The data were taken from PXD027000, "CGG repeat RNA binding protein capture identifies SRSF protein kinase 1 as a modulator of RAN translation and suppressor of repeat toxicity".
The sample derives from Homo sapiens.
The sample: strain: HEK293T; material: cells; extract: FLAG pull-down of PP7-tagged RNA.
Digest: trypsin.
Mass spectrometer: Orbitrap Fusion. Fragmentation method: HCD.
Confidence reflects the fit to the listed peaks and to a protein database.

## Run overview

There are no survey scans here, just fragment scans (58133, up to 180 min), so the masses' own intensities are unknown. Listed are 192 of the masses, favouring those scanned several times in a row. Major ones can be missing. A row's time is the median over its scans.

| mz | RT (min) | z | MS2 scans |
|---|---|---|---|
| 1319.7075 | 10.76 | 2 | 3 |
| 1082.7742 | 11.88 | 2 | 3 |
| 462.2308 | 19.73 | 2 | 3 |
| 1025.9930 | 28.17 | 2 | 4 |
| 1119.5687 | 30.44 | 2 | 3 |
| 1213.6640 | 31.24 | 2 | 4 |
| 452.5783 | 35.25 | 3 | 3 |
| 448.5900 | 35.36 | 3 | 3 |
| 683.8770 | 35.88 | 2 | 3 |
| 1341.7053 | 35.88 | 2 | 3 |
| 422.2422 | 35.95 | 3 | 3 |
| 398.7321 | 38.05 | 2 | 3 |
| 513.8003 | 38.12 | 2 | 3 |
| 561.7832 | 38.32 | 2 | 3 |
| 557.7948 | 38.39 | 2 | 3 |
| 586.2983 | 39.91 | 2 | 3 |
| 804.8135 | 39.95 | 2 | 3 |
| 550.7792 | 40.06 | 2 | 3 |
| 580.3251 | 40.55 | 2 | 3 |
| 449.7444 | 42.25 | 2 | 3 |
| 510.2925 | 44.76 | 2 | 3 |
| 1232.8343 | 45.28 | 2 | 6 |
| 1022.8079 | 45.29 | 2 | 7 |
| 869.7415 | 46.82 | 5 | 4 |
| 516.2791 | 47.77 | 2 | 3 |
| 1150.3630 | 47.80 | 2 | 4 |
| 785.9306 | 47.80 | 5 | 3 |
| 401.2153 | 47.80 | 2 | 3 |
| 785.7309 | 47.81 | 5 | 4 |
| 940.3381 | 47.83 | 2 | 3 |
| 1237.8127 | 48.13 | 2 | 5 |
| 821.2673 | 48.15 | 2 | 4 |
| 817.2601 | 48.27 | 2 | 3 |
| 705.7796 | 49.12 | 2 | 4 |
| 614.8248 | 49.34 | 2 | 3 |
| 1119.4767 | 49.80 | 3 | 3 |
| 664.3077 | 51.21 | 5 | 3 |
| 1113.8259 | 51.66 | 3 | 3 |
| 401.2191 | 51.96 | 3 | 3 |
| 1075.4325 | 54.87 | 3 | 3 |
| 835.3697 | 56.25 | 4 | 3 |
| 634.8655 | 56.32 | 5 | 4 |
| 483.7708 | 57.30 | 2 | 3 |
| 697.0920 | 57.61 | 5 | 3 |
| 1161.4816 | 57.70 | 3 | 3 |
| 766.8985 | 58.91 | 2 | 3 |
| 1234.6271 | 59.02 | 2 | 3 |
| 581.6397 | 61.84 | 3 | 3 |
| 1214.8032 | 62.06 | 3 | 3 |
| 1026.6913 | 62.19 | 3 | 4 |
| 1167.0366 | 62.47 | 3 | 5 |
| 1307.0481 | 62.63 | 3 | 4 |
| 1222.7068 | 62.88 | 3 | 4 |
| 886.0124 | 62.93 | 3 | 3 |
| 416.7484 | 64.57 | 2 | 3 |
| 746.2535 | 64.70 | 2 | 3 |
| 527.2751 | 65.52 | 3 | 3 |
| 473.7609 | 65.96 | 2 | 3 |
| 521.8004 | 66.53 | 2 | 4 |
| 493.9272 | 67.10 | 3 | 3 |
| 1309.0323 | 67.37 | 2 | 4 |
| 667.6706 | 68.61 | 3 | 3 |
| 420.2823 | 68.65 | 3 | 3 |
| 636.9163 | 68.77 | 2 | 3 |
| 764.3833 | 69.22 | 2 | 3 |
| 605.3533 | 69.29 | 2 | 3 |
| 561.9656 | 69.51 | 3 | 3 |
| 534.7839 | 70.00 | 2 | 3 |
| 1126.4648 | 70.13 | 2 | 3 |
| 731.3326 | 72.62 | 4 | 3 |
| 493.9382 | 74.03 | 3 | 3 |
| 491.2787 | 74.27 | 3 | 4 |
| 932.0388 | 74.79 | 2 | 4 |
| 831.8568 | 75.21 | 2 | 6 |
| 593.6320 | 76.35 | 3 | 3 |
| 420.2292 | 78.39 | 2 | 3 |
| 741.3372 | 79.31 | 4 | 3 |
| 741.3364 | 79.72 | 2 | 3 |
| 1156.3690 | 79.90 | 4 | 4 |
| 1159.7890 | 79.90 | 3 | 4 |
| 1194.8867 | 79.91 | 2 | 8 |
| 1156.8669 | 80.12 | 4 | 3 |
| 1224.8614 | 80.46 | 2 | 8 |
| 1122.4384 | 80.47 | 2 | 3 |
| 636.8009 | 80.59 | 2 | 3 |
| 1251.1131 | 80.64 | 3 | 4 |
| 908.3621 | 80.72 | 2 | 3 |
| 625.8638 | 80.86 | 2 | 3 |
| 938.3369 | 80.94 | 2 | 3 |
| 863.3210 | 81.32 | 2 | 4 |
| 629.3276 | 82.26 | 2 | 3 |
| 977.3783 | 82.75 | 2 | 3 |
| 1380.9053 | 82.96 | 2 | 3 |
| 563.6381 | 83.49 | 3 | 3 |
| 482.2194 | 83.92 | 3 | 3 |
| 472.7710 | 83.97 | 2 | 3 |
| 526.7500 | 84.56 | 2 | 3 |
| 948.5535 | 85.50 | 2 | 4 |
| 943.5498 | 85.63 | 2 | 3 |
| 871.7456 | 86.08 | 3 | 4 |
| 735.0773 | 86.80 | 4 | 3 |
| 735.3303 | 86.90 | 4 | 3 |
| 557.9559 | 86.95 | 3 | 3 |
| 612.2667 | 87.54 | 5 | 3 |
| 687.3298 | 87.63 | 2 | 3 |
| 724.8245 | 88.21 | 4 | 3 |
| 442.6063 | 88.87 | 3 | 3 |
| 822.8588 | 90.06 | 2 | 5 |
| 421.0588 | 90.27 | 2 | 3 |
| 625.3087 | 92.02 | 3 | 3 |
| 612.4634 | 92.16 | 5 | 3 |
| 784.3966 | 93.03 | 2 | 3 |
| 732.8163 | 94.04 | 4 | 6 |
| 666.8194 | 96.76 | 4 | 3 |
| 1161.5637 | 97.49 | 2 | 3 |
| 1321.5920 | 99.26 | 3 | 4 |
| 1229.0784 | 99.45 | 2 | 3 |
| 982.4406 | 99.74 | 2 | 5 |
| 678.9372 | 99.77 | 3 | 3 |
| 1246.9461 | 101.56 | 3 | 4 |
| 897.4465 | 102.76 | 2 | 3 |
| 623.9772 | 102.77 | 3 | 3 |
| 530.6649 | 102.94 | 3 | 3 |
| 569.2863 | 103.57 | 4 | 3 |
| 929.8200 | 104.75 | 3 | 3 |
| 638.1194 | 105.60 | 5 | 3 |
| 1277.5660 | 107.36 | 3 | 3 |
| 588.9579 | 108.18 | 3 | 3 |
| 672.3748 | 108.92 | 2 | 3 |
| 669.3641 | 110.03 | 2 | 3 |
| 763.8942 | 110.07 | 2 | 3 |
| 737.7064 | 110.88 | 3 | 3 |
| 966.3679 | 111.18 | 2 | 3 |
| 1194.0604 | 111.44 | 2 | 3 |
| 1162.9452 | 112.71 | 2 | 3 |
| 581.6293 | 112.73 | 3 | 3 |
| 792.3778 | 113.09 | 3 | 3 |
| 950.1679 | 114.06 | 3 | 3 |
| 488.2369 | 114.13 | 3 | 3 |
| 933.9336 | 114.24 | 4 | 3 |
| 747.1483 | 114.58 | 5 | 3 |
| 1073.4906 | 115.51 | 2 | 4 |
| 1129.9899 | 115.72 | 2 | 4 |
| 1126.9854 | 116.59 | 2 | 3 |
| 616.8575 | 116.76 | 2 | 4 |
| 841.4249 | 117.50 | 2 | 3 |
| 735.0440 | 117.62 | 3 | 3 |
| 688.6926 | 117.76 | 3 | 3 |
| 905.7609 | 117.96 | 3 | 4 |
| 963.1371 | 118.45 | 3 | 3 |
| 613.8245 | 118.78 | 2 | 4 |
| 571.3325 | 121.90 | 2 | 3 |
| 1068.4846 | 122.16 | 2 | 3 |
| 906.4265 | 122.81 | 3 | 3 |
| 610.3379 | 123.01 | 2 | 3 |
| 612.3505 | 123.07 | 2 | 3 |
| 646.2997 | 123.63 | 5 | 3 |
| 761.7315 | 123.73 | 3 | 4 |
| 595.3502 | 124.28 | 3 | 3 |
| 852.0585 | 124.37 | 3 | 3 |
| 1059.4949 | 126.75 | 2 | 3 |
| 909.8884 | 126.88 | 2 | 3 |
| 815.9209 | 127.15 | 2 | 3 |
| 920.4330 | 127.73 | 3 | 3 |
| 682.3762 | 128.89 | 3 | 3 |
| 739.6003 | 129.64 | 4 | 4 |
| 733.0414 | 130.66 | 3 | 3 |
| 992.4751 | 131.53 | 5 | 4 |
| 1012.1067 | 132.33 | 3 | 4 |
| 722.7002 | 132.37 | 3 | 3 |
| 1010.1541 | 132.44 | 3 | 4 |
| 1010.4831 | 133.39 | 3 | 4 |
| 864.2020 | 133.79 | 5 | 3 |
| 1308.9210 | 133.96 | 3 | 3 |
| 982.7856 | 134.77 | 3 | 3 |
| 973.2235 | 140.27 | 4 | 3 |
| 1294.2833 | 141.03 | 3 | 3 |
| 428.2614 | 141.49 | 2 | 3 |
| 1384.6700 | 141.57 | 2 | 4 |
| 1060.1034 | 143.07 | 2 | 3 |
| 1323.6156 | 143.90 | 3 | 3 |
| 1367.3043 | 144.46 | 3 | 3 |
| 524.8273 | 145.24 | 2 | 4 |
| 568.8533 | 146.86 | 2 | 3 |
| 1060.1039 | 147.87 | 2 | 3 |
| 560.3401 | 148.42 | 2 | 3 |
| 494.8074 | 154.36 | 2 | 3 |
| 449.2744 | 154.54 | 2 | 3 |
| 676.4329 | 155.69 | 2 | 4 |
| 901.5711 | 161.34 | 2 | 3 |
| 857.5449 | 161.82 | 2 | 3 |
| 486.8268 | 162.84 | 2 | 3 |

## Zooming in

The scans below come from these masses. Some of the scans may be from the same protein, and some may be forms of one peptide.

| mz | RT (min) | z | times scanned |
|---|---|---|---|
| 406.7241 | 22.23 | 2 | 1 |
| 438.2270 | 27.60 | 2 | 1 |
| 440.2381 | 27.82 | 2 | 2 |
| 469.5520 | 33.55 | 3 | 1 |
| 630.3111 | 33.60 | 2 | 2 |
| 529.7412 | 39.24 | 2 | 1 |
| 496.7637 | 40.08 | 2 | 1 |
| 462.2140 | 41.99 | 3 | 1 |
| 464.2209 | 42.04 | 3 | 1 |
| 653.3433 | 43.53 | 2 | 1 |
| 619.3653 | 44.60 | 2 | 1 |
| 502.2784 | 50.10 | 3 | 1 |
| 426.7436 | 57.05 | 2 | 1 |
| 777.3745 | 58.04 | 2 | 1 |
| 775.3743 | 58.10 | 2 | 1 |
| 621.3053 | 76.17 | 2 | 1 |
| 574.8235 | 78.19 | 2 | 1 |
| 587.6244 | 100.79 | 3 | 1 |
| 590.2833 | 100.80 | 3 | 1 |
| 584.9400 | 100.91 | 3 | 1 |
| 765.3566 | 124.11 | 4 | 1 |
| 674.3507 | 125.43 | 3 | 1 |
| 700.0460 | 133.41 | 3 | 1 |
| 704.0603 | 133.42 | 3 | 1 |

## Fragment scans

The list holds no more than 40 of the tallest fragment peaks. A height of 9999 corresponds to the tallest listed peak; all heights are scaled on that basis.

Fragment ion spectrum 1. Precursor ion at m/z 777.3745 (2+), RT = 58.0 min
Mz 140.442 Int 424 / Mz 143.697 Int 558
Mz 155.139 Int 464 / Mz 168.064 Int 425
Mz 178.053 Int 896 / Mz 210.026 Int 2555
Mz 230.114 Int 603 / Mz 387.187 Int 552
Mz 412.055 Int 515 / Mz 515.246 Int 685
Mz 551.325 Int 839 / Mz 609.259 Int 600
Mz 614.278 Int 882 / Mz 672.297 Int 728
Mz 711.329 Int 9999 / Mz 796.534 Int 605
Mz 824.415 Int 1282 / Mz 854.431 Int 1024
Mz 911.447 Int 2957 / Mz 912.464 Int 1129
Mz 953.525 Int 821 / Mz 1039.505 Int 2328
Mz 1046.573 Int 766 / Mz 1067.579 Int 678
Marked peaks: 614.278 y5, 711.329 y6 +P, 824.415 y7 +I, 911.447 y8 +S, 1039.505 y9 +Q, 387.187 b4, 515.246 b5 +Q, 230.114 int TQ
Proposed peptide: LGDTQQSIPGNEER(+10.01) (prob. 0.90)
Protein: E3 ubiquitin-protein ligase TRIM21 (TRIM21, P19474)

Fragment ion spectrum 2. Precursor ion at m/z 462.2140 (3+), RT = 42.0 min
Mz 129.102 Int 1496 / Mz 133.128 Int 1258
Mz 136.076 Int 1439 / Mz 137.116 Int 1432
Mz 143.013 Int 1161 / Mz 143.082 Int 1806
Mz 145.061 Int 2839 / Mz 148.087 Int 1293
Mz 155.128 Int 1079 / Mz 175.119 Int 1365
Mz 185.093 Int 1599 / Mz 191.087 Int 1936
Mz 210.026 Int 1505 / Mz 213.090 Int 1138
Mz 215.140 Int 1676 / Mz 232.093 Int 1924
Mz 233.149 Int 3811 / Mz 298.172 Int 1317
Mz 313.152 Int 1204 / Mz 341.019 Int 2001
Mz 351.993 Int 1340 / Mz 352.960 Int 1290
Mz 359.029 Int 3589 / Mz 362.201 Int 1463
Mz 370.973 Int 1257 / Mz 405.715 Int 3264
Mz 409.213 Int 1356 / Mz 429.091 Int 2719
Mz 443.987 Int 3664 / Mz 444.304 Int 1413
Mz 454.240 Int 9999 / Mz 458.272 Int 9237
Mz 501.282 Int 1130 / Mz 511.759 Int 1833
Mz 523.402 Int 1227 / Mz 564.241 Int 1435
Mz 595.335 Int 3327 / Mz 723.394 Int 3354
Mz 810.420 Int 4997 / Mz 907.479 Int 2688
Marked peaks: 175.119 y1 +R, 458.272 y4 +PSV, 595.335 y5 +H, 298.172 y5 2+, 723.394 y7 +GA, 362.201 y7 2+, 810.420 y8 +S, 405.715 y8 2+, 907.479 y9 +P, 454.240 y9 2+, 511.759 y10 2+ +D, 145.061 b2 +SG, 232.093 b3 +S, 185.093 int PS, 313.152 int PSGA
Proposed peptide: SGSMDPSGAHPSVR (prob. 0.99)
Protein: KH domain-containing, RNA-binding, signal transduction-associated protein 1 (KHDRBS1, Q07666)

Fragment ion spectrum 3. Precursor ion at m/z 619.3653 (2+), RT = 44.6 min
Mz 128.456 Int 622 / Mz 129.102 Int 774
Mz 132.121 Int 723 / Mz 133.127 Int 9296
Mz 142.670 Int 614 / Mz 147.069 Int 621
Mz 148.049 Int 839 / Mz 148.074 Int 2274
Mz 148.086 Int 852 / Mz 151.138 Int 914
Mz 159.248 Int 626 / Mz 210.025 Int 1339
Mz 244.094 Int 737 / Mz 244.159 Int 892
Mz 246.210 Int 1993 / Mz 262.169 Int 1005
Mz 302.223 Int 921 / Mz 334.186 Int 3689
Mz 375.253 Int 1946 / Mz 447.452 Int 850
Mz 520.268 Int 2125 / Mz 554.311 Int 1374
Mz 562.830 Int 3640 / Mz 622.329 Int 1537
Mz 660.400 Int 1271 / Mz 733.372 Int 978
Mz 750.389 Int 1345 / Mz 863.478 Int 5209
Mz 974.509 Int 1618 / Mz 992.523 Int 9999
Marked peaks: 151.138 y1 +K(+4.03), 622.329 y5, 750.389 y6 +Q, 863.478 y7 +L, 992.523 y8 +E, 562.830 y9 2+ +K(+4.03), 246.210 b2 +LK(+4.03), 375.253 b3 +E, 133.127 y1-H2O, 262.169 y2-H2O, 733.372 y6-NH3, 974.509 y8-H2O, 554.311 y9-NH3 2+, 244.094 int NE
Proposed peptide: LK(+4.03)ELQNEVEK(+4.03) (prob. 0.99)
Protein: Polyadenylate-binding protein 2 (PABPN1, Q86U42) (or a close relative)

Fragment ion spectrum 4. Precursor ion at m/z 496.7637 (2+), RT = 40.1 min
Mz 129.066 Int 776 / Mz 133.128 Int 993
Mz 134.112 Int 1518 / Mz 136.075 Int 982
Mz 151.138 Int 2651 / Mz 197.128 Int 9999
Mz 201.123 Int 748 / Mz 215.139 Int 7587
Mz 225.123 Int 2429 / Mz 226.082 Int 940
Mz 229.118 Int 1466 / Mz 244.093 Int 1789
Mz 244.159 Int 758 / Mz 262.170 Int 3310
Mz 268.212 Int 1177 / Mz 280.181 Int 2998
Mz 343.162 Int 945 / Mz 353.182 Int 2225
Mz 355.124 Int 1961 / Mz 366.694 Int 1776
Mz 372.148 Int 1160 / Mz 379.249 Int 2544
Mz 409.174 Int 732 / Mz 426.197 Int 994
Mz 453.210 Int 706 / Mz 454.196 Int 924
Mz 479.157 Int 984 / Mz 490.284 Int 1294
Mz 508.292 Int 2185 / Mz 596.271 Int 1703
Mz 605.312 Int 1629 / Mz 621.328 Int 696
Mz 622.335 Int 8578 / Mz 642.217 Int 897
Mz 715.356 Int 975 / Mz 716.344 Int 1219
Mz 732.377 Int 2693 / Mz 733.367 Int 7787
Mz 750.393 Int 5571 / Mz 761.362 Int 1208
Compared with scan 3, the neutral mass is about 245.20 Da lighter. The peaks in common include scan 3's y1, y5 and y6.
Marked peaks: 151.138 y1 +K(+4.03), 280.181 y2 +E, 379.249 y3 +V, 508.292 y4 +E, 622.335 y5 +N, 750.393 y6 +Q, 133.128 y1-H2O, 134.112 y1-NH3, 262.170 y2-H2O, 490.284 y4-H2O, 605.312 y5-NH3, 732.377 y6-H2O, 733.367 y6-NH3, 366.694 y6-H2O 2+, 225.123 b2-H2O, 353.182 b3-H2O, 596.271 b5-H2O, 215.139 a2, 201.123 int EV-CO, 226.082 int NE-H2O, 229.118 int EV, 244.093 int NE, 343.162 int NEV, 372.148 int QNE
Proposed peptide: ELQNEVEK(+4.03) (prob. 0.99)
Protein: Polyadenylate-binding protein 2 (PABPN1, Q86U42) (or a close relative)

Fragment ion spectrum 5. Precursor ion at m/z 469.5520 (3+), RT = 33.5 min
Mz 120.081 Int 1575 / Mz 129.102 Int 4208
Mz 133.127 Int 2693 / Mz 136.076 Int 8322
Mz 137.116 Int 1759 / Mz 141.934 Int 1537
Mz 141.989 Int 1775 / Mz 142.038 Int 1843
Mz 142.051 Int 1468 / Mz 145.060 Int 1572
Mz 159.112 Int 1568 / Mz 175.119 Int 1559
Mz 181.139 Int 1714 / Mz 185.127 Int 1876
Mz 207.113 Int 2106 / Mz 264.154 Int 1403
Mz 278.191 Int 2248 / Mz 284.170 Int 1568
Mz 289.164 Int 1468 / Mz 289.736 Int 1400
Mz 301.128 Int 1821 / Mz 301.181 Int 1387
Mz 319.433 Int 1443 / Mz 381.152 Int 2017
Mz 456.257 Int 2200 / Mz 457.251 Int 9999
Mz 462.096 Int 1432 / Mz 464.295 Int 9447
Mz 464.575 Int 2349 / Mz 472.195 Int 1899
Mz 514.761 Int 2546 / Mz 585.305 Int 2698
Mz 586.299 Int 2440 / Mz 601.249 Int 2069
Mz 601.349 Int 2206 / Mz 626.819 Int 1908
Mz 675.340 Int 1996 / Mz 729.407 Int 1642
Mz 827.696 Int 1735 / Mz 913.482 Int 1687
Marked peaks: 181.139 y1 +R(+6.02), 464.295 y4 +PSV, 601.349 y5 +H, 301.181 y5 2+, 729.407 y7 +GA, 913.482 y9 +PS, 457.251 y9 2+, 514.761 y10 2+ +D, 145.060 b2 +SG, 175.119 y3-H2O 2+
Proposed peptide: SGSM(+15.99)DPSGAHPSVR(+6.02) (prob. 0.99)
Protein: KH domain-containing, RNA-binding, signal transduction-associated protein 1 (KHDRBS1, Q07666)

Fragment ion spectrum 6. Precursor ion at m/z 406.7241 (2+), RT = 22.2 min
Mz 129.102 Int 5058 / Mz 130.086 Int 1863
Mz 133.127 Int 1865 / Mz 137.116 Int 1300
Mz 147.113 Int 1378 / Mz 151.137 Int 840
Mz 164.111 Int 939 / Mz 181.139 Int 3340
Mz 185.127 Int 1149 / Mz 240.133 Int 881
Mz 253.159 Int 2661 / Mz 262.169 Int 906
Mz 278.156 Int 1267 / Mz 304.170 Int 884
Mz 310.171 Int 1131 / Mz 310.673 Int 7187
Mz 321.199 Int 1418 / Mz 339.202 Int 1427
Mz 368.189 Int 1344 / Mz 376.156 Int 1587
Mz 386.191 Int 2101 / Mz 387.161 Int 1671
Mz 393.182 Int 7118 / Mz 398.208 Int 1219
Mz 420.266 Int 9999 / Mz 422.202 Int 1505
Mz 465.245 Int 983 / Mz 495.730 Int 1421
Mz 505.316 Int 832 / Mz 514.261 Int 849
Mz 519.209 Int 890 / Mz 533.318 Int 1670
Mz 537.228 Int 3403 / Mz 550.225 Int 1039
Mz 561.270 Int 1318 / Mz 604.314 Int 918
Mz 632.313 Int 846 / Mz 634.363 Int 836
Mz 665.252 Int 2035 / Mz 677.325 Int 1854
Marked peaks: 181.139 y1 +R(+6.02), 420.266 y4 +PAA, 278.156 b2 +R(+6.02)D, 393.182 b3 +D, 561.270 b5 +PA, 632.313 b6 +A, 164.111 y1-NH3, 376.156 b3-NH3, 604.314 a6, 398.208 prec-NH3 2+, 240.133 int PAA
Proposed peptide: R(+6.02)DDPAAR(+6.02) (prob. 0.95)
Protein: KH domain-containing, RNA-binding, signal transduction-associated protein 1 (KHDRBS1, Q07666)

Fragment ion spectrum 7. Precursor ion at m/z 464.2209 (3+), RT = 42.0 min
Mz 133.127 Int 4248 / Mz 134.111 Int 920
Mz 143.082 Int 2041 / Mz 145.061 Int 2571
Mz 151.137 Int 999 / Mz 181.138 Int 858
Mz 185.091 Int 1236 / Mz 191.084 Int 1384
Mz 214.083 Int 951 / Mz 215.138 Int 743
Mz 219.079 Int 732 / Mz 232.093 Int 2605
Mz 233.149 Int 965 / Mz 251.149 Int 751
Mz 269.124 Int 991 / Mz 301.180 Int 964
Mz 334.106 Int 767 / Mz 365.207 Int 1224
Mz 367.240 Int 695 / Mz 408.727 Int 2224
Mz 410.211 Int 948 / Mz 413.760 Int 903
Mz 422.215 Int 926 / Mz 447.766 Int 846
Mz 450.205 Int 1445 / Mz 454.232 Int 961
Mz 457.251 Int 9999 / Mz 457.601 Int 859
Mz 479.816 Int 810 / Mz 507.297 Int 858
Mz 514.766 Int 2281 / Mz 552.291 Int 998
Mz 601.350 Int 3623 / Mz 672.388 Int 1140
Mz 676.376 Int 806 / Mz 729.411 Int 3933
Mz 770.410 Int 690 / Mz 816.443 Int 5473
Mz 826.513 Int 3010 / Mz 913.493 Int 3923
Compared with scan 2, the neutral mass is about 6.02 Da heavier. Shared peaks include that scan's b2 and b3. Shifted by that mass, divided by the ion's charge: that scan's y1 to 181.138, y5 to 601.350, y5 2+ to 301.180, y7 to 729.411, y7 2+ to 365.207.
Marked peaks: 181.138 y1 +R(+6.02), 367.240 y3 +SV, 601.350 y5 +HP, 301.180 y5 2+, 672.388 y6 +A, 729.411 y7 +G, 365.207 y7 2+, 816.443 y8 +S, 408.727 y8 2+, 913.493 y9 +P, 457.251 y9 2+, 514.766 y10 2+ +D, 145.061 b2 +SG, 232.093 b3 +S, 214.083 b3-H2O, 185.091 int PS, 191.084 int SM-CO, 219.079 int SM, 334.106 int SMD
Proposed peptide: SGSMDPSGAHPSVR(+6.02) (prob. 0.99)
Protein: KH domain-containing, RNA-binding, signal transduction-associated protein 1 (KHDRBS1, Q07666)

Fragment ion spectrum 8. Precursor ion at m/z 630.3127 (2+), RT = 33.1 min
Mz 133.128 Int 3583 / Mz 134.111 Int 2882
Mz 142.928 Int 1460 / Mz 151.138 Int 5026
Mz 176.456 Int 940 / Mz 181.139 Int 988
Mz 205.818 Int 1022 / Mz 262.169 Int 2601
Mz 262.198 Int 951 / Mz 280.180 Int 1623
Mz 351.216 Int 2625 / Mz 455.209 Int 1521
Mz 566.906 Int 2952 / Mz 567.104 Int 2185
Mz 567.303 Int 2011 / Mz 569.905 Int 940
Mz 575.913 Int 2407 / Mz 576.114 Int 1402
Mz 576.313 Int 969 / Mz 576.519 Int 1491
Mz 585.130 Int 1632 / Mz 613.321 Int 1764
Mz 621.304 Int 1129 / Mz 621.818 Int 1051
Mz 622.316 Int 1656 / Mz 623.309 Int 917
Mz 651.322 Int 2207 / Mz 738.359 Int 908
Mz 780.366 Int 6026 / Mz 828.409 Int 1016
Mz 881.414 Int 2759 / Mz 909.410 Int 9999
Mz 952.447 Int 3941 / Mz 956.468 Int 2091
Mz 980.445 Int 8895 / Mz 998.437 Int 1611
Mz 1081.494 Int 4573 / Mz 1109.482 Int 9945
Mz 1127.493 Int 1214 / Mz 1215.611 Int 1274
Marked peaks: 151.138 y1 +K(+4.03), 280.180 y2 +E, 351.216 y3 +A, 998.437 y8, 262.198 b2 +VR(+6.02), 651.322 b5 +EME, 780.366 b6 +E, 909.410 b7 +E, 455.209 b7 2+, 980.445 b8 +A, 1109.482 b9 +E, 133.128 y1-H2O, 134.111 y1-NH3, 262.169 y2-H2O, 881.414 a7, 952.447 a8, 1081.494 a9, 621.304 prec-H2O 2+
Proposed peptide: VR(+6.02)EMEEEAEK(+4.03) (prob. 0.99)
Protein: Polyadenylate-binding protein 2 (PABPN1, Q86U42) (or a close relative)

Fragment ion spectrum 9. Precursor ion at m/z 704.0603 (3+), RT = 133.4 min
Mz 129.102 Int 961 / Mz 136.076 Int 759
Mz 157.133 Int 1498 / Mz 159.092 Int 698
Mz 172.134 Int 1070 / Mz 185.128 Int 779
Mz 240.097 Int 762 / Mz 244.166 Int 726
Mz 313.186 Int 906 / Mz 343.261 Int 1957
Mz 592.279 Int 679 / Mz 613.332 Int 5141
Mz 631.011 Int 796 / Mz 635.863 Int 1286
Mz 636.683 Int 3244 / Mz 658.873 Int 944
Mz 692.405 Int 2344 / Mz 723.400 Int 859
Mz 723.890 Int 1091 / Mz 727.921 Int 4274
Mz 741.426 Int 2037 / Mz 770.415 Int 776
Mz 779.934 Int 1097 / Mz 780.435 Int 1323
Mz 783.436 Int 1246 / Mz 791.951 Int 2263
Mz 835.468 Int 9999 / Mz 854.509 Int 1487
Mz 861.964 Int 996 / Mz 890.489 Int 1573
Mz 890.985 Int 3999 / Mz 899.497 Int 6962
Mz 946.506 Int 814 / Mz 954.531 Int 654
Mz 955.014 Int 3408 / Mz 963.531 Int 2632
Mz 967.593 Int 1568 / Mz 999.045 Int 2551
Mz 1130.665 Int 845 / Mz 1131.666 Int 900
Marked peaks: 343.261 y2 +R(+6.02)R(+6.02), 172.134 y2 2+, 635.863 y10 2+, 692.405 y11 2+ +L, 727.921 y12 2+ +A, 791.951 y13 2+ +Q, 835.468 y14 2+ +S, 899.497 y15 2+ +Q, 963.531 y16 2+ +Q, 999.045 y17 2+ +A, 185.128 b2 +LA, 313.186 b3 +Q, 770.415 y6-NH3, 783.436 y13-NH3 2+, 890.489 y15-H2O 2+, 890.985 y15-NH3 2+, 955.014 y16-NH3 2+, 157.133 a2
Proposed peptide: LAQQSQALQELISELDR(+6.02)R(+6.02) (prob. 0.99)
Protein: E3 ubiquitin-protein ligase TRIM21 (TRIM21, P19474)

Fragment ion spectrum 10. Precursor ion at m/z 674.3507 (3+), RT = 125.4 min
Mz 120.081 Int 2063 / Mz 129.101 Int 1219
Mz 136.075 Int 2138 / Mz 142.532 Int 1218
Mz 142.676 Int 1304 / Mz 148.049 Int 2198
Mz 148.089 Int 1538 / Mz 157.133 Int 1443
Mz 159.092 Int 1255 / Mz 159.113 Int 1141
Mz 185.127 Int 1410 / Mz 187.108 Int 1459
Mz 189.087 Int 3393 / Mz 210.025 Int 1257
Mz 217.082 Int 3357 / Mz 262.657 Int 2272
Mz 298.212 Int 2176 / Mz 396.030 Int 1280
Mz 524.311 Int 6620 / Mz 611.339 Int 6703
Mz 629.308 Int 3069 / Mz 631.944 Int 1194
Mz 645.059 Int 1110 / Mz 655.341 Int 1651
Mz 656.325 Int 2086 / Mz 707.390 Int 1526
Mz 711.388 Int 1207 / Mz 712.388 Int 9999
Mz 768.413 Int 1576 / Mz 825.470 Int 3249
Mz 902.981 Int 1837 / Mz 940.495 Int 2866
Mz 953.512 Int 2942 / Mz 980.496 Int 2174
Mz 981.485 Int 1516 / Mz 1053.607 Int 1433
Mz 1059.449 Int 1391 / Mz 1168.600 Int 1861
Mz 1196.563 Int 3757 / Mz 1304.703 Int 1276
Marked peaks: 185.127 y1 +R(+10.01), 298.212 y2 +L, 524.311 y4 +PE, 262.657 y4 2+, 611.339 y5 +S, 712.388 y6 +T, 825.470 y7 +I, 940.495 y8 +D, 1168.600 y10 +DL, 1304.703 y11 +K(+8.01), 902.981 y15 2+, 217.082 b2 +SE, 1196.563 b10, 189.087 a2, 159.092 imm W
Proposed peptide: SESWNLK(+8.01)DLDITSPELR(+10.01) (prob. 0.99)
Protein: E3 ubiquitin-protein ligase TRIM21 (TRIM21, P19474)

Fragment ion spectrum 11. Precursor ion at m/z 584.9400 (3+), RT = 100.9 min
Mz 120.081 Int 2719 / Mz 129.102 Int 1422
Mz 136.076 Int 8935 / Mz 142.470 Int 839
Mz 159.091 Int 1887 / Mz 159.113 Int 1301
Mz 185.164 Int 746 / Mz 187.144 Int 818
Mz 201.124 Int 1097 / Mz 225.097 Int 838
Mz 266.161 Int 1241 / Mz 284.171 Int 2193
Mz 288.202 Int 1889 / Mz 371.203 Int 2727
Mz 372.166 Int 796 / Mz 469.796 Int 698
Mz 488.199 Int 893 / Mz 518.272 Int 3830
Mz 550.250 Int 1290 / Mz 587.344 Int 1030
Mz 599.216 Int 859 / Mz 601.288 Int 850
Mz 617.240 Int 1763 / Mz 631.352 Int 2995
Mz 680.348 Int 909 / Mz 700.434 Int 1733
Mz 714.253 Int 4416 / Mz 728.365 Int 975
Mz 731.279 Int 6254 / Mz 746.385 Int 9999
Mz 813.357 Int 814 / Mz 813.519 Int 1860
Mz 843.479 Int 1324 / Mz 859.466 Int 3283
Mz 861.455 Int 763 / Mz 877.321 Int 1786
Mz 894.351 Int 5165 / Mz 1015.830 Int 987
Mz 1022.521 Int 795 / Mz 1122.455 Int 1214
Marked peaks: 284.171 y2 +HK, 371.203 y3 +S, 518.272 y4 +F, 631.352 y5 +L, 746.385 y6 +D, 859.466 y7 +L, 1022.521 y8 +Y, 488.199 b4, 617.240 b5 +E, 731.279 b6 +N, 894.351 b7 +Y, 1122.455 b9 +LD, 129.102 y1-H2O, 266.161 y2-H2O, 728.365 y6-H2O, 714.253 b6-NH3, 877.321 b7-NH3, 225.097 int SH, 372.166 int FSH, 120.081 imm F, 136.076 imm Y
Proposed peptide: KDDEENYLDLFSHK (prob. 0.99)
Protein: KH domain-containing, RNA-binding, signal transduction-associated protein 1 (KHDRBS1, Q07666)

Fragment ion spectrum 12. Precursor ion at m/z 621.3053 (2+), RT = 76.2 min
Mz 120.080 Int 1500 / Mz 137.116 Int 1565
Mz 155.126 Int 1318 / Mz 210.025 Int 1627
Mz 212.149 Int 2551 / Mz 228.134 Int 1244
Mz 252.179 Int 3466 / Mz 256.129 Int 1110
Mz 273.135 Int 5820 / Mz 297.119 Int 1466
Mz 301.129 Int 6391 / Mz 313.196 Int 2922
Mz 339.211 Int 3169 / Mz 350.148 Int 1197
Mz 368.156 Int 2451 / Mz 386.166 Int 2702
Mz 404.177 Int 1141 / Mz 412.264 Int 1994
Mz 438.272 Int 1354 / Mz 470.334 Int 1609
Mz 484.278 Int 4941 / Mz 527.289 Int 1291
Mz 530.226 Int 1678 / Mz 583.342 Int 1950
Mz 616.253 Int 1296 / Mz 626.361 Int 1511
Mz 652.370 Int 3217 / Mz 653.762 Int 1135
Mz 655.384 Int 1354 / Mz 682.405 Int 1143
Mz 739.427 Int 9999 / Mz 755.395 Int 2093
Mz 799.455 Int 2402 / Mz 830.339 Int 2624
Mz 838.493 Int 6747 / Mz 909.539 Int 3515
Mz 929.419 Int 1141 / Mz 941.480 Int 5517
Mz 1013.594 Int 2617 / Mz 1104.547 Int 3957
Marked peaks: 155.126 y1 +K(+8.01), 212.149 y2 +G, 313.196 y3 +T, 412.264 y4 +V, 527.289 y5 +D, 626.361 y6 +V, 755.395 y7 +E, 941.480 y8 +W, 1104.547 y9 +Y, 301.129 b2 +HY, 616.253 b4 +WE, 830.339 b6 +VD, 929.419 b7 +V, 137.116 y1-H2O, 273.135 a2, 530.226 int WEVD
Proposed peptide: HYWEVDVTGK(+8.01) (prob. 0.99)
Protein: E3 ubiquitin-protein ligase TRIM21 (TRIM21, P19474)

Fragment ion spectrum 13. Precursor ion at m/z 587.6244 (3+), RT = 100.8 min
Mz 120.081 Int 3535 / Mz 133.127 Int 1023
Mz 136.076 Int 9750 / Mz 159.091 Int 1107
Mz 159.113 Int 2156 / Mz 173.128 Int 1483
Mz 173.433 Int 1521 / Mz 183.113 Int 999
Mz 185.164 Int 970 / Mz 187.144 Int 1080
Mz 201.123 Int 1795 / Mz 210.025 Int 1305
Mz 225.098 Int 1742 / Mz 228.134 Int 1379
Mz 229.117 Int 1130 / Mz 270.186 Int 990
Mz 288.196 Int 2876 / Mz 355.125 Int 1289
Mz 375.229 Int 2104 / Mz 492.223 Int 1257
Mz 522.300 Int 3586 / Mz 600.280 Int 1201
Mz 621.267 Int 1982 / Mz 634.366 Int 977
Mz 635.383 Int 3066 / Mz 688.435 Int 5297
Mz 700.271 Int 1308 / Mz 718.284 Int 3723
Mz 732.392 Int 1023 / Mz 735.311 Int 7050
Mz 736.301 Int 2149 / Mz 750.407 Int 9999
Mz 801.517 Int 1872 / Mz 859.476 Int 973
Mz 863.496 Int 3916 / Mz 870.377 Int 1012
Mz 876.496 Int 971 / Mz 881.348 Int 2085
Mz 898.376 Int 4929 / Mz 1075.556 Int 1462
Marked peaks: 288.196 y2 +HK(+4.03), 375.229 y3 +S, 522.300 y4 +F, 635.383 y5 +L, 750.407 y6 +D, 863.496 y7 +L, 492.223 b4, 621.267 b5 +E, 735.311 b6 +N, 898.376 b7 +Y, 133.127 y1-H2O, 270.186 y2-H2O, 732.392 y6-H2O, 718.284 b6-NH3, 881.348 b7-NH3, 870.377 a7, 201.123 int LD-CO, 225.098 int SH, 229.117 int LD, 120.081 imm F, 136.076 imm Y
Proposed peptide: K(+4.03)DDEENYLDLFSHK(+4.03) (prob. 0.99)
Protein: KH domain-containing, RNA-binding, signal transduction-associated protein 1 (KHDRBS1, Q07666)

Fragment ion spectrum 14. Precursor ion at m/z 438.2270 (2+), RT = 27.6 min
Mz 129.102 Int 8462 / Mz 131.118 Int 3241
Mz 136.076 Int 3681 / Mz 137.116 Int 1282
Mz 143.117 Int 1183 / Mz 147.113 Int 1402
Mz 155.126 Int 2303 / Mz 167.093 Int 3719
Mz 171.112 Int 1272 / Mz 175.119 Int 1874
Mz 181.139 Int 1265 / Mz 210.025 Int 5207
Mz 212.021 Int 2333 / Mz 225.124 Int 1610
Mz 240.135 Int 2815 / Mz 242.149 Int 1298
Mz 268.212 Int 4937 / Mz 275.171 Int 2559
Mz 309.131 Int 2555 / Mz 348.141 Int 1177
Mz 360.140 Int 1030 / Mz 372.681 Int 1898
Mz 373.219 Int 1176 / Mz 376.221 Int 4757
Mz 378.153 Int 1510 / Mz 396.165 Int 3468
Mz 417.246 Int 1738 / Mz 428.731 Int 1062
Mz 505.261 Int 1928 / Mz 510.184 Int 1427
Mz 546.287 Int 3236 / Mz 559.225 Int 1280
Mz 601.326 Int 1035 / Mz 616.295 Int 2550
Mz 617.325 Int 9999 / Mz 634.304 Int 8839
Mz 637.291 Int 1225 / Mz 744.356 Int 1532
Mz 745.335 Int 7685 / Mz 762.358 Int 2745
Marked peaks: 147.113 y1 +K, 275.171 y3 +GA, 376.221 y4 +T, 505.261 y5 +E, 634.304 y6 +E, 762.358 y7 +Q, 242.149 b2 +LQ, 129.102 y1-H2O, 616.295 y6-H2O, 744.356 y7-H2O, 745.335 y7-NH3, 372.681 y7-H2O 2+, 225.124 b2-NH3, 360.140 int EET
Proposed peptide: LQEETGAK (prob. 0.98)
Protein: KH domain-containing, RNA-binding, signal transduction-associated protein 1 (KHDRBS1, Q07666) (or a close relative)

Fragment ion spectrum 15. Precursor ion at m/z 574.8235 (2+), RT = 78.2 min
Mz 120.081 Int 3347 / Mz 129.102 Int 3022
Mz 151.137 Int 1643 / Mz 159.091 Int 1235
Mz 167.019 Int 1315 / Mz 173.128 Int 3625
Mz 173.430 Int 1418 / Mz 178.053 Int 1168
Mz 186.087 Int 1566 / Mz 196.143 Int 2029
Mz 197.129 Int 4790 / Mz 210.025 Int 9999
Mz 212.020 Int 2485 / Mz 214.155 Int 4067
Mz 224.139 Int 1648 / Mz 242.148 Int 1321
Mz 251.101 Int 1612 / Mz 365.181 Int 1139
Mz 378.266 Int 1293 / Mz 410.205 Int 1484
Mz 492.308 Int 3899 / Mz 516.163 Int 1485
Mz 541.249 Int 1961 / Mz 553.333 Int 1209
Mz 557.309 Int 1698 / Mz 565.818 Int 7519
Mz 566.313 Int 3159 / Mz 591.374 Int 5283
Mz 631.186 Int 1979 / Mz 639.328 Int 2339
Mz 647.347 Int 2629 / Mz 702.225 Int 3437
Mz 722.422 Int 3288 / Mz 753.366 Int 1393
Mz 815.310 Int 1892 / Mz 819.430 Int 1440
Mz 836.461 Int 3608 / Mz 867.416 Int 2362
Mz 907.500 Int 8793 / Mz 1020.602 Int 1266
Marked peaks: 151.137 y1 +K(+4.03), 378.266 y3 +NL, 492.308 y4 +N, 591.374 y5 +V, 722.422 y6 +M, 836.461 y7 +N, 907.500 y8 +A, 242.148 b2 +QL, 819.430 y7-NH3, 224.139 b2-H2O, 410.205 b4-NH3, 541.249 b5-NH3, 639.328 b6-H2O, 753.366 b7-H2O, 867.416 b8-H2O, 214.155 a2, 565.818 prec-H2O 2+, 566.313 prec-NH3 2+, 186.087 int AN
Proposed peptide: QLANMVNNLK(+4.03) (prob. 0.99)
Protein: E3 ubiquitin-protein ligase TRIM21 (TRIM21, P19474)

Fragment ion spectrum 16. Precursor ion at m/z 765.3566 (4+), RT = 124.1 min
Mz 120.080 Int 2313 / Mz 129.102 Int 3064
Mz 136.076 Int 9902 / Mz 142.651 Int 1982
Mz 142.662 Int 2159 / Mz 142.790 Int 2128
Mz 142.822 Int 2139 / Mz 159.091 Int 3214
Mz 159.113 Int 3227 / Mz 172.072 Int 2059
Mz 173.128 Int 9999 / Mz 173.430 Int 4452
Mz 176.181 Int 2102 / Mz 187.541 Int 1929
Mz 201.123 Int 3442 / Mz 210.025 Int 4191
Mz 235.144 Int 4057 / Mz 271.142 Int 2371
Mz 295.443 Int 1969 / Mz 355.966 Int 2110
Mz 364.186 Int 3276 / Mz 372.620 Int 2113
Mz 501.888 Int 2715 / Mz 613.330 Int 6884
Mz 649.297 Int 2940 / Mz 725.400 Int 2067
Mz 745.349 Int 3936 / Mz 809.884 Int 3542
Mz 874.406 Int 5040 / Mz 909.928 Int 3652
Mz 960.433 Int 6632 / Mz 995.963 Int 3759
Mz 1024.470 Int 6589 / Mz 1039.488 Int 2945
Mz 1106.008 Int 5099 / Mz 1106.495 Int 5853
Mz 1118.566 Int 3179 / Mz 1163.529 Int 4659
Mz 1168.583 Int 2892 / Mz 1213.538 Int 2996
Marked peaks: 1039.488 y9, 745.349 y13 2+, 809.884 y14 2+ +E, 874.406 y15 2+ +E, 909.928 y16 2+ +A, 960.433 y17 2+ +T, 995.963 y18 2+ +A, 1024.470 y19 2+ +G, 1106.008 y20 2+ +Y, 1163.529 y21 2+ +D, 201.123 b2 +SI, 364.186 b3 +Y, 173.128 a2, 172.072 int GN, 271.142 int VGN, 120.080 imm F, 136.076 imm Y
Proposed peptide: SIYVGNVDYGATAEELEAHFHGC(+57.02)GSVNR(+6.02) (prob. 0.90)
Protein: Polyadenylate-binding protein 2 (PABPN1, Q86U42) (or a close relative)

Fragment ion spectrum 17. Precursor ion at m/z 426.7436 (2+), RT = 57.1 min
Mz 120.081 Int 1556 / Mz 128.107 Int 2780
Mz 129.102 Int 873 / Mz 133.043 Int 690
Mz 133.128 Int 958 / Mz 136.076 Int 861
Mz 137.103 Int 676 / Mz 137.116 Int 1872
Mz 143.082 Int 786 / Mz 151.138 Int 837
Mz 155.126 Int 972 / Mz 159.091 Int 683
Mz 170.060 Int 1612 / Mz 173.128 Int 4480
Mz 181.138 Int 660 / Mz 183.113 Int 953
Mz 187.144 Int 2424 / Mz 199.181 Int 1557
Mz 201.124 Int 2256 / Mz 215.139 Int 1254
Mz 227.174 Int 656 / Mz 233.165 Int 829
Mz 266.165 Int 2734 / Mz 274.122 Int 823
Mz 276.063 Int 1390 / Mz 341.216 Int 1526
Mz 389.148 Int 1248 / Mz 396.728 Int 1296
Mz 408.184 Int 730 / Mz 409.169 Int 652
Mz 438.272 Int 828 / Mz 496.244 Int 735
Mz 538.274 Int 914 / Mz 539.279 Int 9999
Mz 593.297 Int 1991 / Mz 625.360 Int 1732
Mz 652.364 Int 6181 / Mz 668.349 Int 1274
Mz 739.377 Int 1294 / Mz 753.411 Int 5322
Marked peaks: 151.138 y1 +K(+4.03), 266.165 y2 +D, 539.279 y4 +LC(+57.02), 652.364 y5 +I, 753.411 y6 +T, 201.124 b2 +VT, 133.128 y1-H2O, 408.184 y3-H2O, 409.169 y3-NH3, 183.113 b2-H2O, 173.128 a2, 187.144 int TI-CO, 199.181 int IL-CO, 215.139 int TI, 227.174 int IL, 274.122 int LC(+57.02), 276.063 int C(+57.02)D, 389.148 int LC(+57.02)D, 133.043 imm C(cam)
Proposed peptide: VTILC(+57.02)DK(+4.03) (prob. 0.99)
Protein: Polyadenylate-binding protein 2 (PABPN1, Q86U42) (or a close relative)

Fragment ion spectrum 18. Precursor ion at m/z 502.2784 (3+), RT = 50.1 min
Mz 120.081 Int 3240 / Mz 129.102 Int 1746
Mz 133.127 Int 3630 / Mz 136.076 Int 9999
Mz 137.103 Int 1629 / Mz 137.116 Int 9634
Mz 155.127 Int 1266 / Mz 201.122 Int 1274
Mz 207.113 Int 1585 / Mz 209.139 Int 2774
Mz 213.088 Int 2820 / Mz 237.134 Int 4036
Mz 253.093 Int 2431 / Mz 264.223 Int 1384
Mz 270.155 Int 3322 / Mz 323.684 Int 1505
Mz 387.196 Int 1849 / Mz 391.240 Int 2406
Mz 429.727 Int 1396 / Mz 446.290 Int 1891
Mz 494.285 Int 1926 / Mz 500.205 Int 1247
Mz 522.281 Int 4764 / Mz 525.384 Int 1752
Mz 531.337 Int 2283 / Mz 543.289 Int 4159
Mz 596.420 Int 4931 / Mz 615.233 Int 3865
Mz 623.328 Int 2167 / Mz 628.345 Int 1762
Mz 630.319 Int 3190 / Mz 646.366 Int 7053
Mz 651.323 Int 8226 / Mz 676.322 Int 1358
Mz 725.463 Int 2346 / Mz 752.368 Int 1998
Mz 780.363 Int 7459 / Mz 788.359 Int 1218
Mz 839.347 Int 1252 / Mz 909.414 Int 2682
Compared with scan 8, this peptide measures about 245.20 Da heavier. Recurring here: that scan's b5, b6 and b7. Shifted by that mass: that scan's y2 to 525.384 (y4 here), y3 to 596.420 (y5 here).
Marked peaks: 264.223 y2 +LK(+4.03), 525.384 y4 +EK(+4.03), 596.420 y5 +A, 725.463 y6 +E, 391.240 b3 +VR(+6.02)E, 522.281 b4 +M, 651.323 b5 +E, 780.363 b6 +E, 909.414 b7 +E, 133.127 y1-H2O, 494.285 a4, 623.328 a5, 752.368 a6, 446.290 int AEK(+4.03)L
Proposed peptide: VR(+6.02)EMEEEAEK(+4.03)LK(+4.03) (prob. 0.99)
Protein: Polyadenylate-binding protein 2 (PABPN1, Q86U42) (or a close relative)

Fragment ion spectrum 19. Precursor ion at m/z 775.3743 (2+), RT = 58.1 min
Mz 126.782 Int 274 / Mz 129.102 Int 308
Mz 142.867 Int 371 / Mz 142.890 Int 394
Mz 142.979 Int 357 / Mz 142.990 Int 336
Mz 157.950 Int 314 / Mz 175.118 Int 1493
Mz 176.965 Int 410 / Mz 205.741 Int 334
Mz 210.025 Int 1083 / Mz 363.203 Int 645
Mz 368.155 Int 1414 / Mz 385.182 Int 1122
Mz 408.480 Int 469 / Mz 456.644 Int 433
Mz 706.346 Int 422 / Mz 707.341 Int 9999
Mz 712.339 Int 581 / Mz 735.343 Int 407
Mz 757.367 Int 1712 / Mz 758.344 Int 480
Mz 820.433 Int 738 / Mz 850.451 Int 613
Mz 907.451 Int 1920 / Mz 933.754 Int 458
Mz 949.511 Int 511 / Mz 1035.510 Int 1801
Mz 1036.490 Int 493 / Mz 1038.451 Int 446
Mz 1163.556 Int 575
Compared with scan 1, the neutral mass is about 4.00 Da lighter. Moved by the same mass: that scan's y6 to 707.341, y7 to 820.433, y8 to 907.451, y9 to 1035.510.
Marked peaks: 707.341 y6, 820.433 y7 +I, 907.451 y8 +S, 1035.510 y9 +Q, 1163.556 y10 +Q, 712.339 b7-H2O
Proposed peptide: LGDTQQSIPGNEER(+6.02) (prob. 0.80)
Protein: E3 ubiquitin-protein ligase TRIM21 (TRIM21, P19474), if the peptide is right

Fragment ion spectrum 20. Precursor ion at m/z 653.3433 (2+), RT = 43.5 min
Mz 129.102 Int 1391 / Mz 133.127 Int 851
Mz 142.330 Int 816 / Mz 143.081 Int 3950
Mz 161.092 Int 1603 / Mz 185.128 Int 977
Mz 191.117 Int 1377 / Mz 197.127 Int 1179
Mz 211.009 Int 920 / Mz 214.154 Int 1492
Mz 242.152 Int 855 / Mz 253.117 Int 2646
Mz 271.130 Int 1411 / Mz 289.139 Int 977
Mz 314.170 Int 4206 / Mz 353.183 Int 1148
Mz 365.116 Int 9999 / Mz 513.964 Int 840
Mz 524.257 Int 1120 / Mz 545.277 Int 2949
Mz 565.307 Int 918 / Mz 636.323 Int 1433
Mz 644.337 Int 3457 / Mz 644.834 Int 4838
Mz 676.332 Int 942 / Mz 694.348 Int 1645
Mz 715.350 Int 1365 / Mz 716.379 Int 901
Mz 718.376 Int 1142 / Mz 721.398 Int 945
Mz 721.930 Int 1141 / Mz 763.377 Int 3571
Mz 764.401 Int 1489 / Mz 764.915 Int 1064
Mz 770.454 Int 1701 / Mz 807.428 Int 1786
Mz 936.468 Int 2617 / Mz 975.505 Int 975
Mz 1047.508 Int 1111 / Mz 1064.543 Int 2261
Marked peaks: 185.128 y1 +R(+10.01), 314.170 y2 +E, 565.307 y4 +K(+8.01)D, 694.348 y5 +E, 807.428 y6 +L, 936.468 y7 +E, 1064.543 y8 +Q, 242.152 b2 +QL, 676.332 y5-H2O, 1047.508 y8-NH3, 524.257 y8-NH3 2+, 353.183 b3-NH3, 975.505 b8-NH3, 214.154 a2, 644.337 prec-H2O 2+, 644.834 prec-NH3 2+
Proposed peptide: QLQELEK(+8.01)DER(+10.01) (prob. 0.99)
Protein: E3 ubiquitin-protein ligase TRIM21 (TRIM21, P19474)

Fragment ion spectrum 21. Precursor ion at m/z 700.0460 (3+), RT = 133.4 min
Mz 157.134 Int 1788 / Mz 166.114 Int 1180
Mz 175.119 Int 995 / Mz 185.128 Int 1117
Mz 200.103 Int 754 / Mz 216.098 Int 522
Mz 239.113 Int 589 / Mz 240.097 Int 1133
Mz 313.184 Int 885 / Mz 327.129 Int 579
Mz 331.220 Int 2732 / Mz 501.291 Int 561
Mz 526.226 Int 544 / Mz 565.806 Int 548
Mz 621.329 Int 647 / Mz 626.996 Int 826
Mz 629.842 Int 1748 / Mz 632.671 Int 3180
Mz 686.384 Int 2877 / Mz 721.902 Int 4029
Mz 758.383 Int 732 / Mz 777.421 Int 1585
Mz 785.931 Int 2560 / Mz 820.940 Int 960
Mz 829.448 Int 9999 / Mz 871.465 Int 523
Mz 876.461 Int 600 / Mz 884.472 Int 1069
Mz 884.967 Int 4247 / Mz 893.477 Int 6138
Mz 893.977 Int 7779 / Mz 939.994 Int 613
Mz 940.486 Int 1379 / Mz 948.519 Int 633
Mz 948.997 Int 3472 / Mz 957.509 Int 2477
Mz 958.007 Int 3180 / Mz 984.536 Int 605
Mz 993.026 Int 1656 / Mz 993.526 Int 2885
Against scan 9, the neutral mass is about 12.04 Da lighter. Shared peaks include scan 9's b2 and b3. Shifted by that mass, divided by the ion's charge: that scan's y2 to 331.220, y2 2+ to 166.114, y10 2+ to 629.842, y11 2+ to 686.384, y12 2+ to 721.902.
Marked peaks: 175.119 y1 +R, 331.220 y2 +R, 166.114 y2 2+, 501.291 y8 2+, 565.806 y9 2+ +E, 629.842 y10 2+ +Q, 686.384 y11 2+ +L, 721.902 y12 2+ +A, 785.931 y13 2+ +Q, 829.448 y14 2+ +S, 893.477 y15 2+ +Q, 957.509 y16 2+ +Q, 993.026 y17 2+ +A, 185.128 b2 +LA, 313.184 b3 +Q, 758.383 y6-NH3, 871.465 y7-NH3, 621.329 y10-NH3 2+, 777.421 y13-NH3 2+, 820.940 y14-NH3 2+, 884.472 y15-H2O 2+, 884.967 y15-NH3 2+, 948.997 y16-NH3 2+, 157.134 a2, 200.103 int AQ, 216.098 int QS, 893.977 y15 2+ M+1, 958.007 y16 2+ M+1, 993.526 y17 2+ M+1
Proposed peptide: LAQQSQALQELISELDRR (prob. 0.99)
Protein: E3 ubiquitin-protein ligase TRIM21 (TRIM21, P19474)

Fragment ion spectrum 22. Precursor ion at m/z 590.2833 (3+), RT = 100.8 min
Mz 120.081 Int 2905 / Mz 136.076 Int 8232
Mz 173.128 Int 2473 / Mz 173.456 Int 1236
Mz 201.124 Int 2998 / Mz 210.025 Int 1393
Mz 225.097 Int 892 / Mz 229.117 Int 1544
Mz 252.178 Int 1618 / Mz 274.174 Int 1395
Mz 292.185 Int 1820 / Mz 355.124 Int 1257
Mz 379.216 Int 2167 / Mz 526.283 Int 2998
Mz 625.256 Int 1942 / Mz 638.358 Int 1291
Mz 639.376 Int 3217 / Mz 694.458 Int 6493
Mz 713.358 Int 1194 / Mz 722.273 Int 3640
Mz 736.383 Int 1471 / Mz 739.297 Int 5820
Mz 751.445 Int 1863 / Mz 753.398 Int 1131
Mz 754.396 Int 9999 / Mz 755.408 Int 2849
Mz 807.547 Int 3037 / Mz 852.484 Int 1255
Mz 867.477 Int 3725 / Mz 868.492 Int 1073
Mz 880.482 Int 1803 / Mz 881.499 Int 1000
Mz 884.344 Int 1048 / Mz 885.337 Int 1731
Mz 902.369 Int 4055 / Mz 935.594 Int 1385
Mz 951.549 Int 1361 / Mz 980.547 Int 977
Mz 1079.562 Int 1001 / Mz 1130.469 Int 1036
Marked peaks: 292.185 y2 +HK(+8.01), 379.216 y3 +S, 526.283 y4 +F, 639.376 y5 +L, 754.396 y6 +D, 867.477 y7 +L, 625.256 b5, 739.297 b6 +N, 902.369 b7 +Y, 1130.469 b9 +LD, 274.174 y2-H2O, 736.383 y6-H2O, 722.273 b6-NH3, 884.344 b7-H2O, 885.337 b7-NH3, 201.124 int LD-CO, 225.097 int SH, 229.117 int LD, 120.081 imm F, 136.076 imm Y
Proposed peptide: K(+8.01)DDEENYLDLFSHK(+8.01) (prob. 0.99)
Protein: KH domain-containing, RNA-binding, signal transduction-associated protein 1 (KHDRBS1, Q07666)

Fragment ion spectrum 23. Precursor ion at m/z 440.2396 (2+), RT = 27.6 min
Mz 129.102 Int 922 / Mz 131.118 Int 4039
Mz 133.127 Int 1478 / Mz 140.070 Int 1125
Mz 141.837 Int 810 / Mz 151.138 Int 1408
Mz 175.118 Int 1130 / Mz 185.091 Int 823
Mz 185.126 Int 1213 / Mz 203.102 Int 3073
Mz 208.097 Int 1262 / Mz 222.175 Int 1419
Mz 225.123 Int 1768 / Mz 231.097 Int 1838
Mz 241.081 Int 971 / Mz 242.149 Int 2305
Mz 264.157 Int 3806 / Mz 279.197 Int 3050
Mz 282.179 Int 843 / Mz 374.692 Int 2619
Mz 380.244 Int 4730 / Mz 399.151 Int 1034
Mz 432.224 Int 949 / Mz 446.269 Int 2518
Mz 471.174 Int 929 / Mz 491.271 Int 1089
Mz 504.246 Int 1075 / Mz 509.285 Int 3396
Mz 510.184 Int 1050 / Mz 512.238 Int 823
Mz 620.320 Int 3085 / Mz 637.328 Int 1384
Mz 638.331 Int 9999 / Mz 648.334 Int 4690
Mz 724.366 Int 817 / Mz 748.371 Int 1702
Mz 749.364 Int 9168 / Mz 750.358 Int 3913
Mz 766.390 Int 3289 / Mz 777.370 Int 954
Compared with scan 14, this peptide measures about 4.03 Da heavier. Shared peaks include scan 14's b2. Shifted by that mass: that scan's y1 to 151.138, y3 to 279.197, y4 to 380.244, y5 to 509.285, y6 to 638.331.
Marked peaks: 151.138 y1 +K(+4.03), 222.175 y2 +A, 279.197 y3 +G, 380.244 y4 +T, 509.285 y5 +E, 638.331 y6 +E, 766.390 y7 +Q, 242.149 b2 +LQ, 133.127 y1-H2O, 491.271 y5-H2O, 620.320 y6-H2O, 748.371 y7-H2O, 749.364 y7-NH3, 374.692 y7-H2O 2+, 225.123 b2-NH3, 203.102 int ET-CO, 231.097 int ET
Proposed peptide: LQEETGAK(+4.03) (prob. 0.99)
Protein: KH domain-containing, RNA-binding, signal transduction-associated protein 1 (KHDRBS1, Q07666) (or a close relative)

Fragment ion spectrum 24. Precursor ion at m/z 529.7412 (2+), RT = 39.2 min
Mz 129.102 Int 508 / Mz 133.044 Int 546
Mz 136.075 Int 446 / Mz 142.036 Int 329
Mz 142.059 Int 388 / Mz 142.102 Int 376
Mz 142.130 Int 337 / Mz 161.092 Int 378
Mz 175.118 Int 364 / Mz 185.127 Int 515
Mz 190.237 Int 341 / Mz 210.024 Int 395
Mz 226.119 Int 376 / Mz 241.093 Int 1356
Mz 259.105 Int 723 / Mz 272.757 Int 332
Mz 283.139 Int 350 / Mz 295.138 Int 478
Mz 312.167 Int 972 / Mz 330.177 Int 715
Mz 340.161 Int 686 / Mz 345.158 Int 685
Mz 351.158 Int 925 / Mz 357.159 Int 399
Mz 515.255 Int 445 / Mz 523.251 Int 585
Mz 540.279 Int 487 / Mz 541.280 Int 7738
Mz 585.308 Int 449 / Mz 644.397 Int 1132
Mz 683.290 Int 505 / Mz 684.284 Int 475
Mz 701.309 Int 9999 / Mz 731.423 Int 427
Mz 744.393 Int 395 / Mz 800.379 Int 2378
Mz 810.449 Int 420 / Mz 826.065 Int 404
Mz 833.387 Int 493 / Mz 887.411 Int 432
Marked peaks: 185.127 y1 +R(+10.01), 345.158 y2 +C(+57.02), 541.280 y4 +PV, 701.309 y5 +C(+57.02), 351.158 y5 2+, 800.379 y6 +V, 887.411 y7 +S, 259.105 b4, 684.284 y5-NH3, 241.093 b4-H2O, 340.161 b5-H2O, 357.159 int VC(+57.02)P, 133.044 imm C(cam)
Proposed peptide: GGGSVC(+57.02)PVC(+57.02)R(+10.01) (prob. 0.99)
Protein: E3 ubiquitin-protein ligase TRIM21 (TRIM21, P19474)

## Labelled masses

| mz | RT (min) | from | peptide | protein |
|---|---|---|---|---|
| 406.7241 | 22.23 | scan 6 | R(+6.02)DDPAAR(+6.02) | KHDRBS1 |
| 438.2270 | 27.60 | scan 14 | LQEETGAK | KHDRBS1 (or a close relative) |
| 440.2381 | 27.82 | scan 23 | LQEETGAK(+4.03) | KHDRBS1 (or a close relative) |
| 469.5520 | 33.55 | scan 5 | SGSM(+15.99)DPSGAHPSVR(+6.02) | KHDRBS1 |
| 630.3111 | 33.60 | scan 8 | VR(+6.02)EMEEEAEK(+4.03) | PABPN1 (or a close relative) |
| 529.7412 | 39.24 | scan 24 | GGGSVC(+57.02)PVC(+57.02)R(+10.01) | TRIM21 |
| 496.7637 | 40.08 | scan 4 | ELQNEVEK(+4.03) | PABPN1 (or a close relative) |
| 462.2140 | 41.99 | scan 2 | SGSMDPSGAHPSVR | KHDRBS1 |
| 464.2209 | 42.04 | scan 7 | SGSMDPSGAHPSVR(+6.02) | KHDRBS1 |
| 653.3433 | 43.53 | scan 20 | QLQELEK(+8.01)DER(+10.01) | TRIM21 |
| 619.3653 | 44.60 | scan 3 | LK(+4.03)ELQNEVEK(+4.03) | PABPN1 (or a close relative) |
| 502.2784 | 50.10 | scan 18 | VR(+6.02)EMEEEAEK(+4.03)LK(+4.03) | PABPN1 (or a close relative) |
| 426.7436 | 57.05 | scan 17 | VTILC(+57.02)DK(+4.03) | PABPN1 (or a close relative) |
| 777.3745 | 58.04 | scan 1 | LGDTQQSIPGNEER(+10.01) | TRIM21 |
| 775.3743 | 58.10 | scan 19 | LGDTQQSIPGNEER(+6.02) (uncertain) | TRIM21, if the peptide is right |
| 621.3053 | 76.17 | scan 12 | HYWEVDVTGK(+8.01) | TRIM21 |
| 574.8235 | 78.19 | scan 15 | QLANMVNNLK(+4.03) | TRIM21 |
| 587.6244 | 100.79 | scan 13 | K(+4.03)DDEENYLDLFSHK(+4.03) | KHDRBS1 |
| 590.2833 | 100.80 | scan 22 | K(+8.01)DDEENYLDLFSHK(+8.01) | KHDRBS1 |
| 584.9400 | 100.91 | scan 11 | KDDEENYLDLFSHK | KHDRBS1 |
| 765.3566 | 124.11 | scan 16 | SIYVGNVDYGATAEELEAHFHGC(+57.02)GSVNR(+6.02) | PABPN1 (or a close relative) |
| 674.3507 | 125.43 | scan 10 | SESWNLK(+8.01)DLDITSPELR(+10.01) | TRIM21 |
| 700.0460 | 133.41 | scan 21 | LAQQSQALQELISELDRR | TRIM21 |
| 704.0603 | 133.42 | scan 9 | LAQQSQALQELISELDR(+6.02)R(+6.02) | TRIM21 |

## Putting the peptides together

- Scans 1, 9, 10, 12, 15, 20, 21 and 24: 7 peptides of E3 ubiquitin-protein ligase TRIM21 (TRIM21, P19474). These scans cover residues 46-55, 68-77, 196-205, 218-235, 254-270, 311-324 and 342-351 of its 475 residues. Scan 19 may belong here too.
- Scans 2, 5, 6, 7, 11, 13, 14, 22 and 23: 4 peptides of KH domain-containing, RNA-binding, signal transduction-associated protein 1 (KHDRBS1, Q07666). These scans cover residues 4-10, 18-31, 139-152 and 187-194 of its 443 residues. 1 of the peptides could also come from a close relative.
- Scans 3, 4, 8, 16, 17 and 18: 6 peptides of Polyadenylate-binding protein 2 (PABPN1, Q86U42). These scans cover residues 126-145 and 173-207 of its 306 residues. Each could also come from a close relative.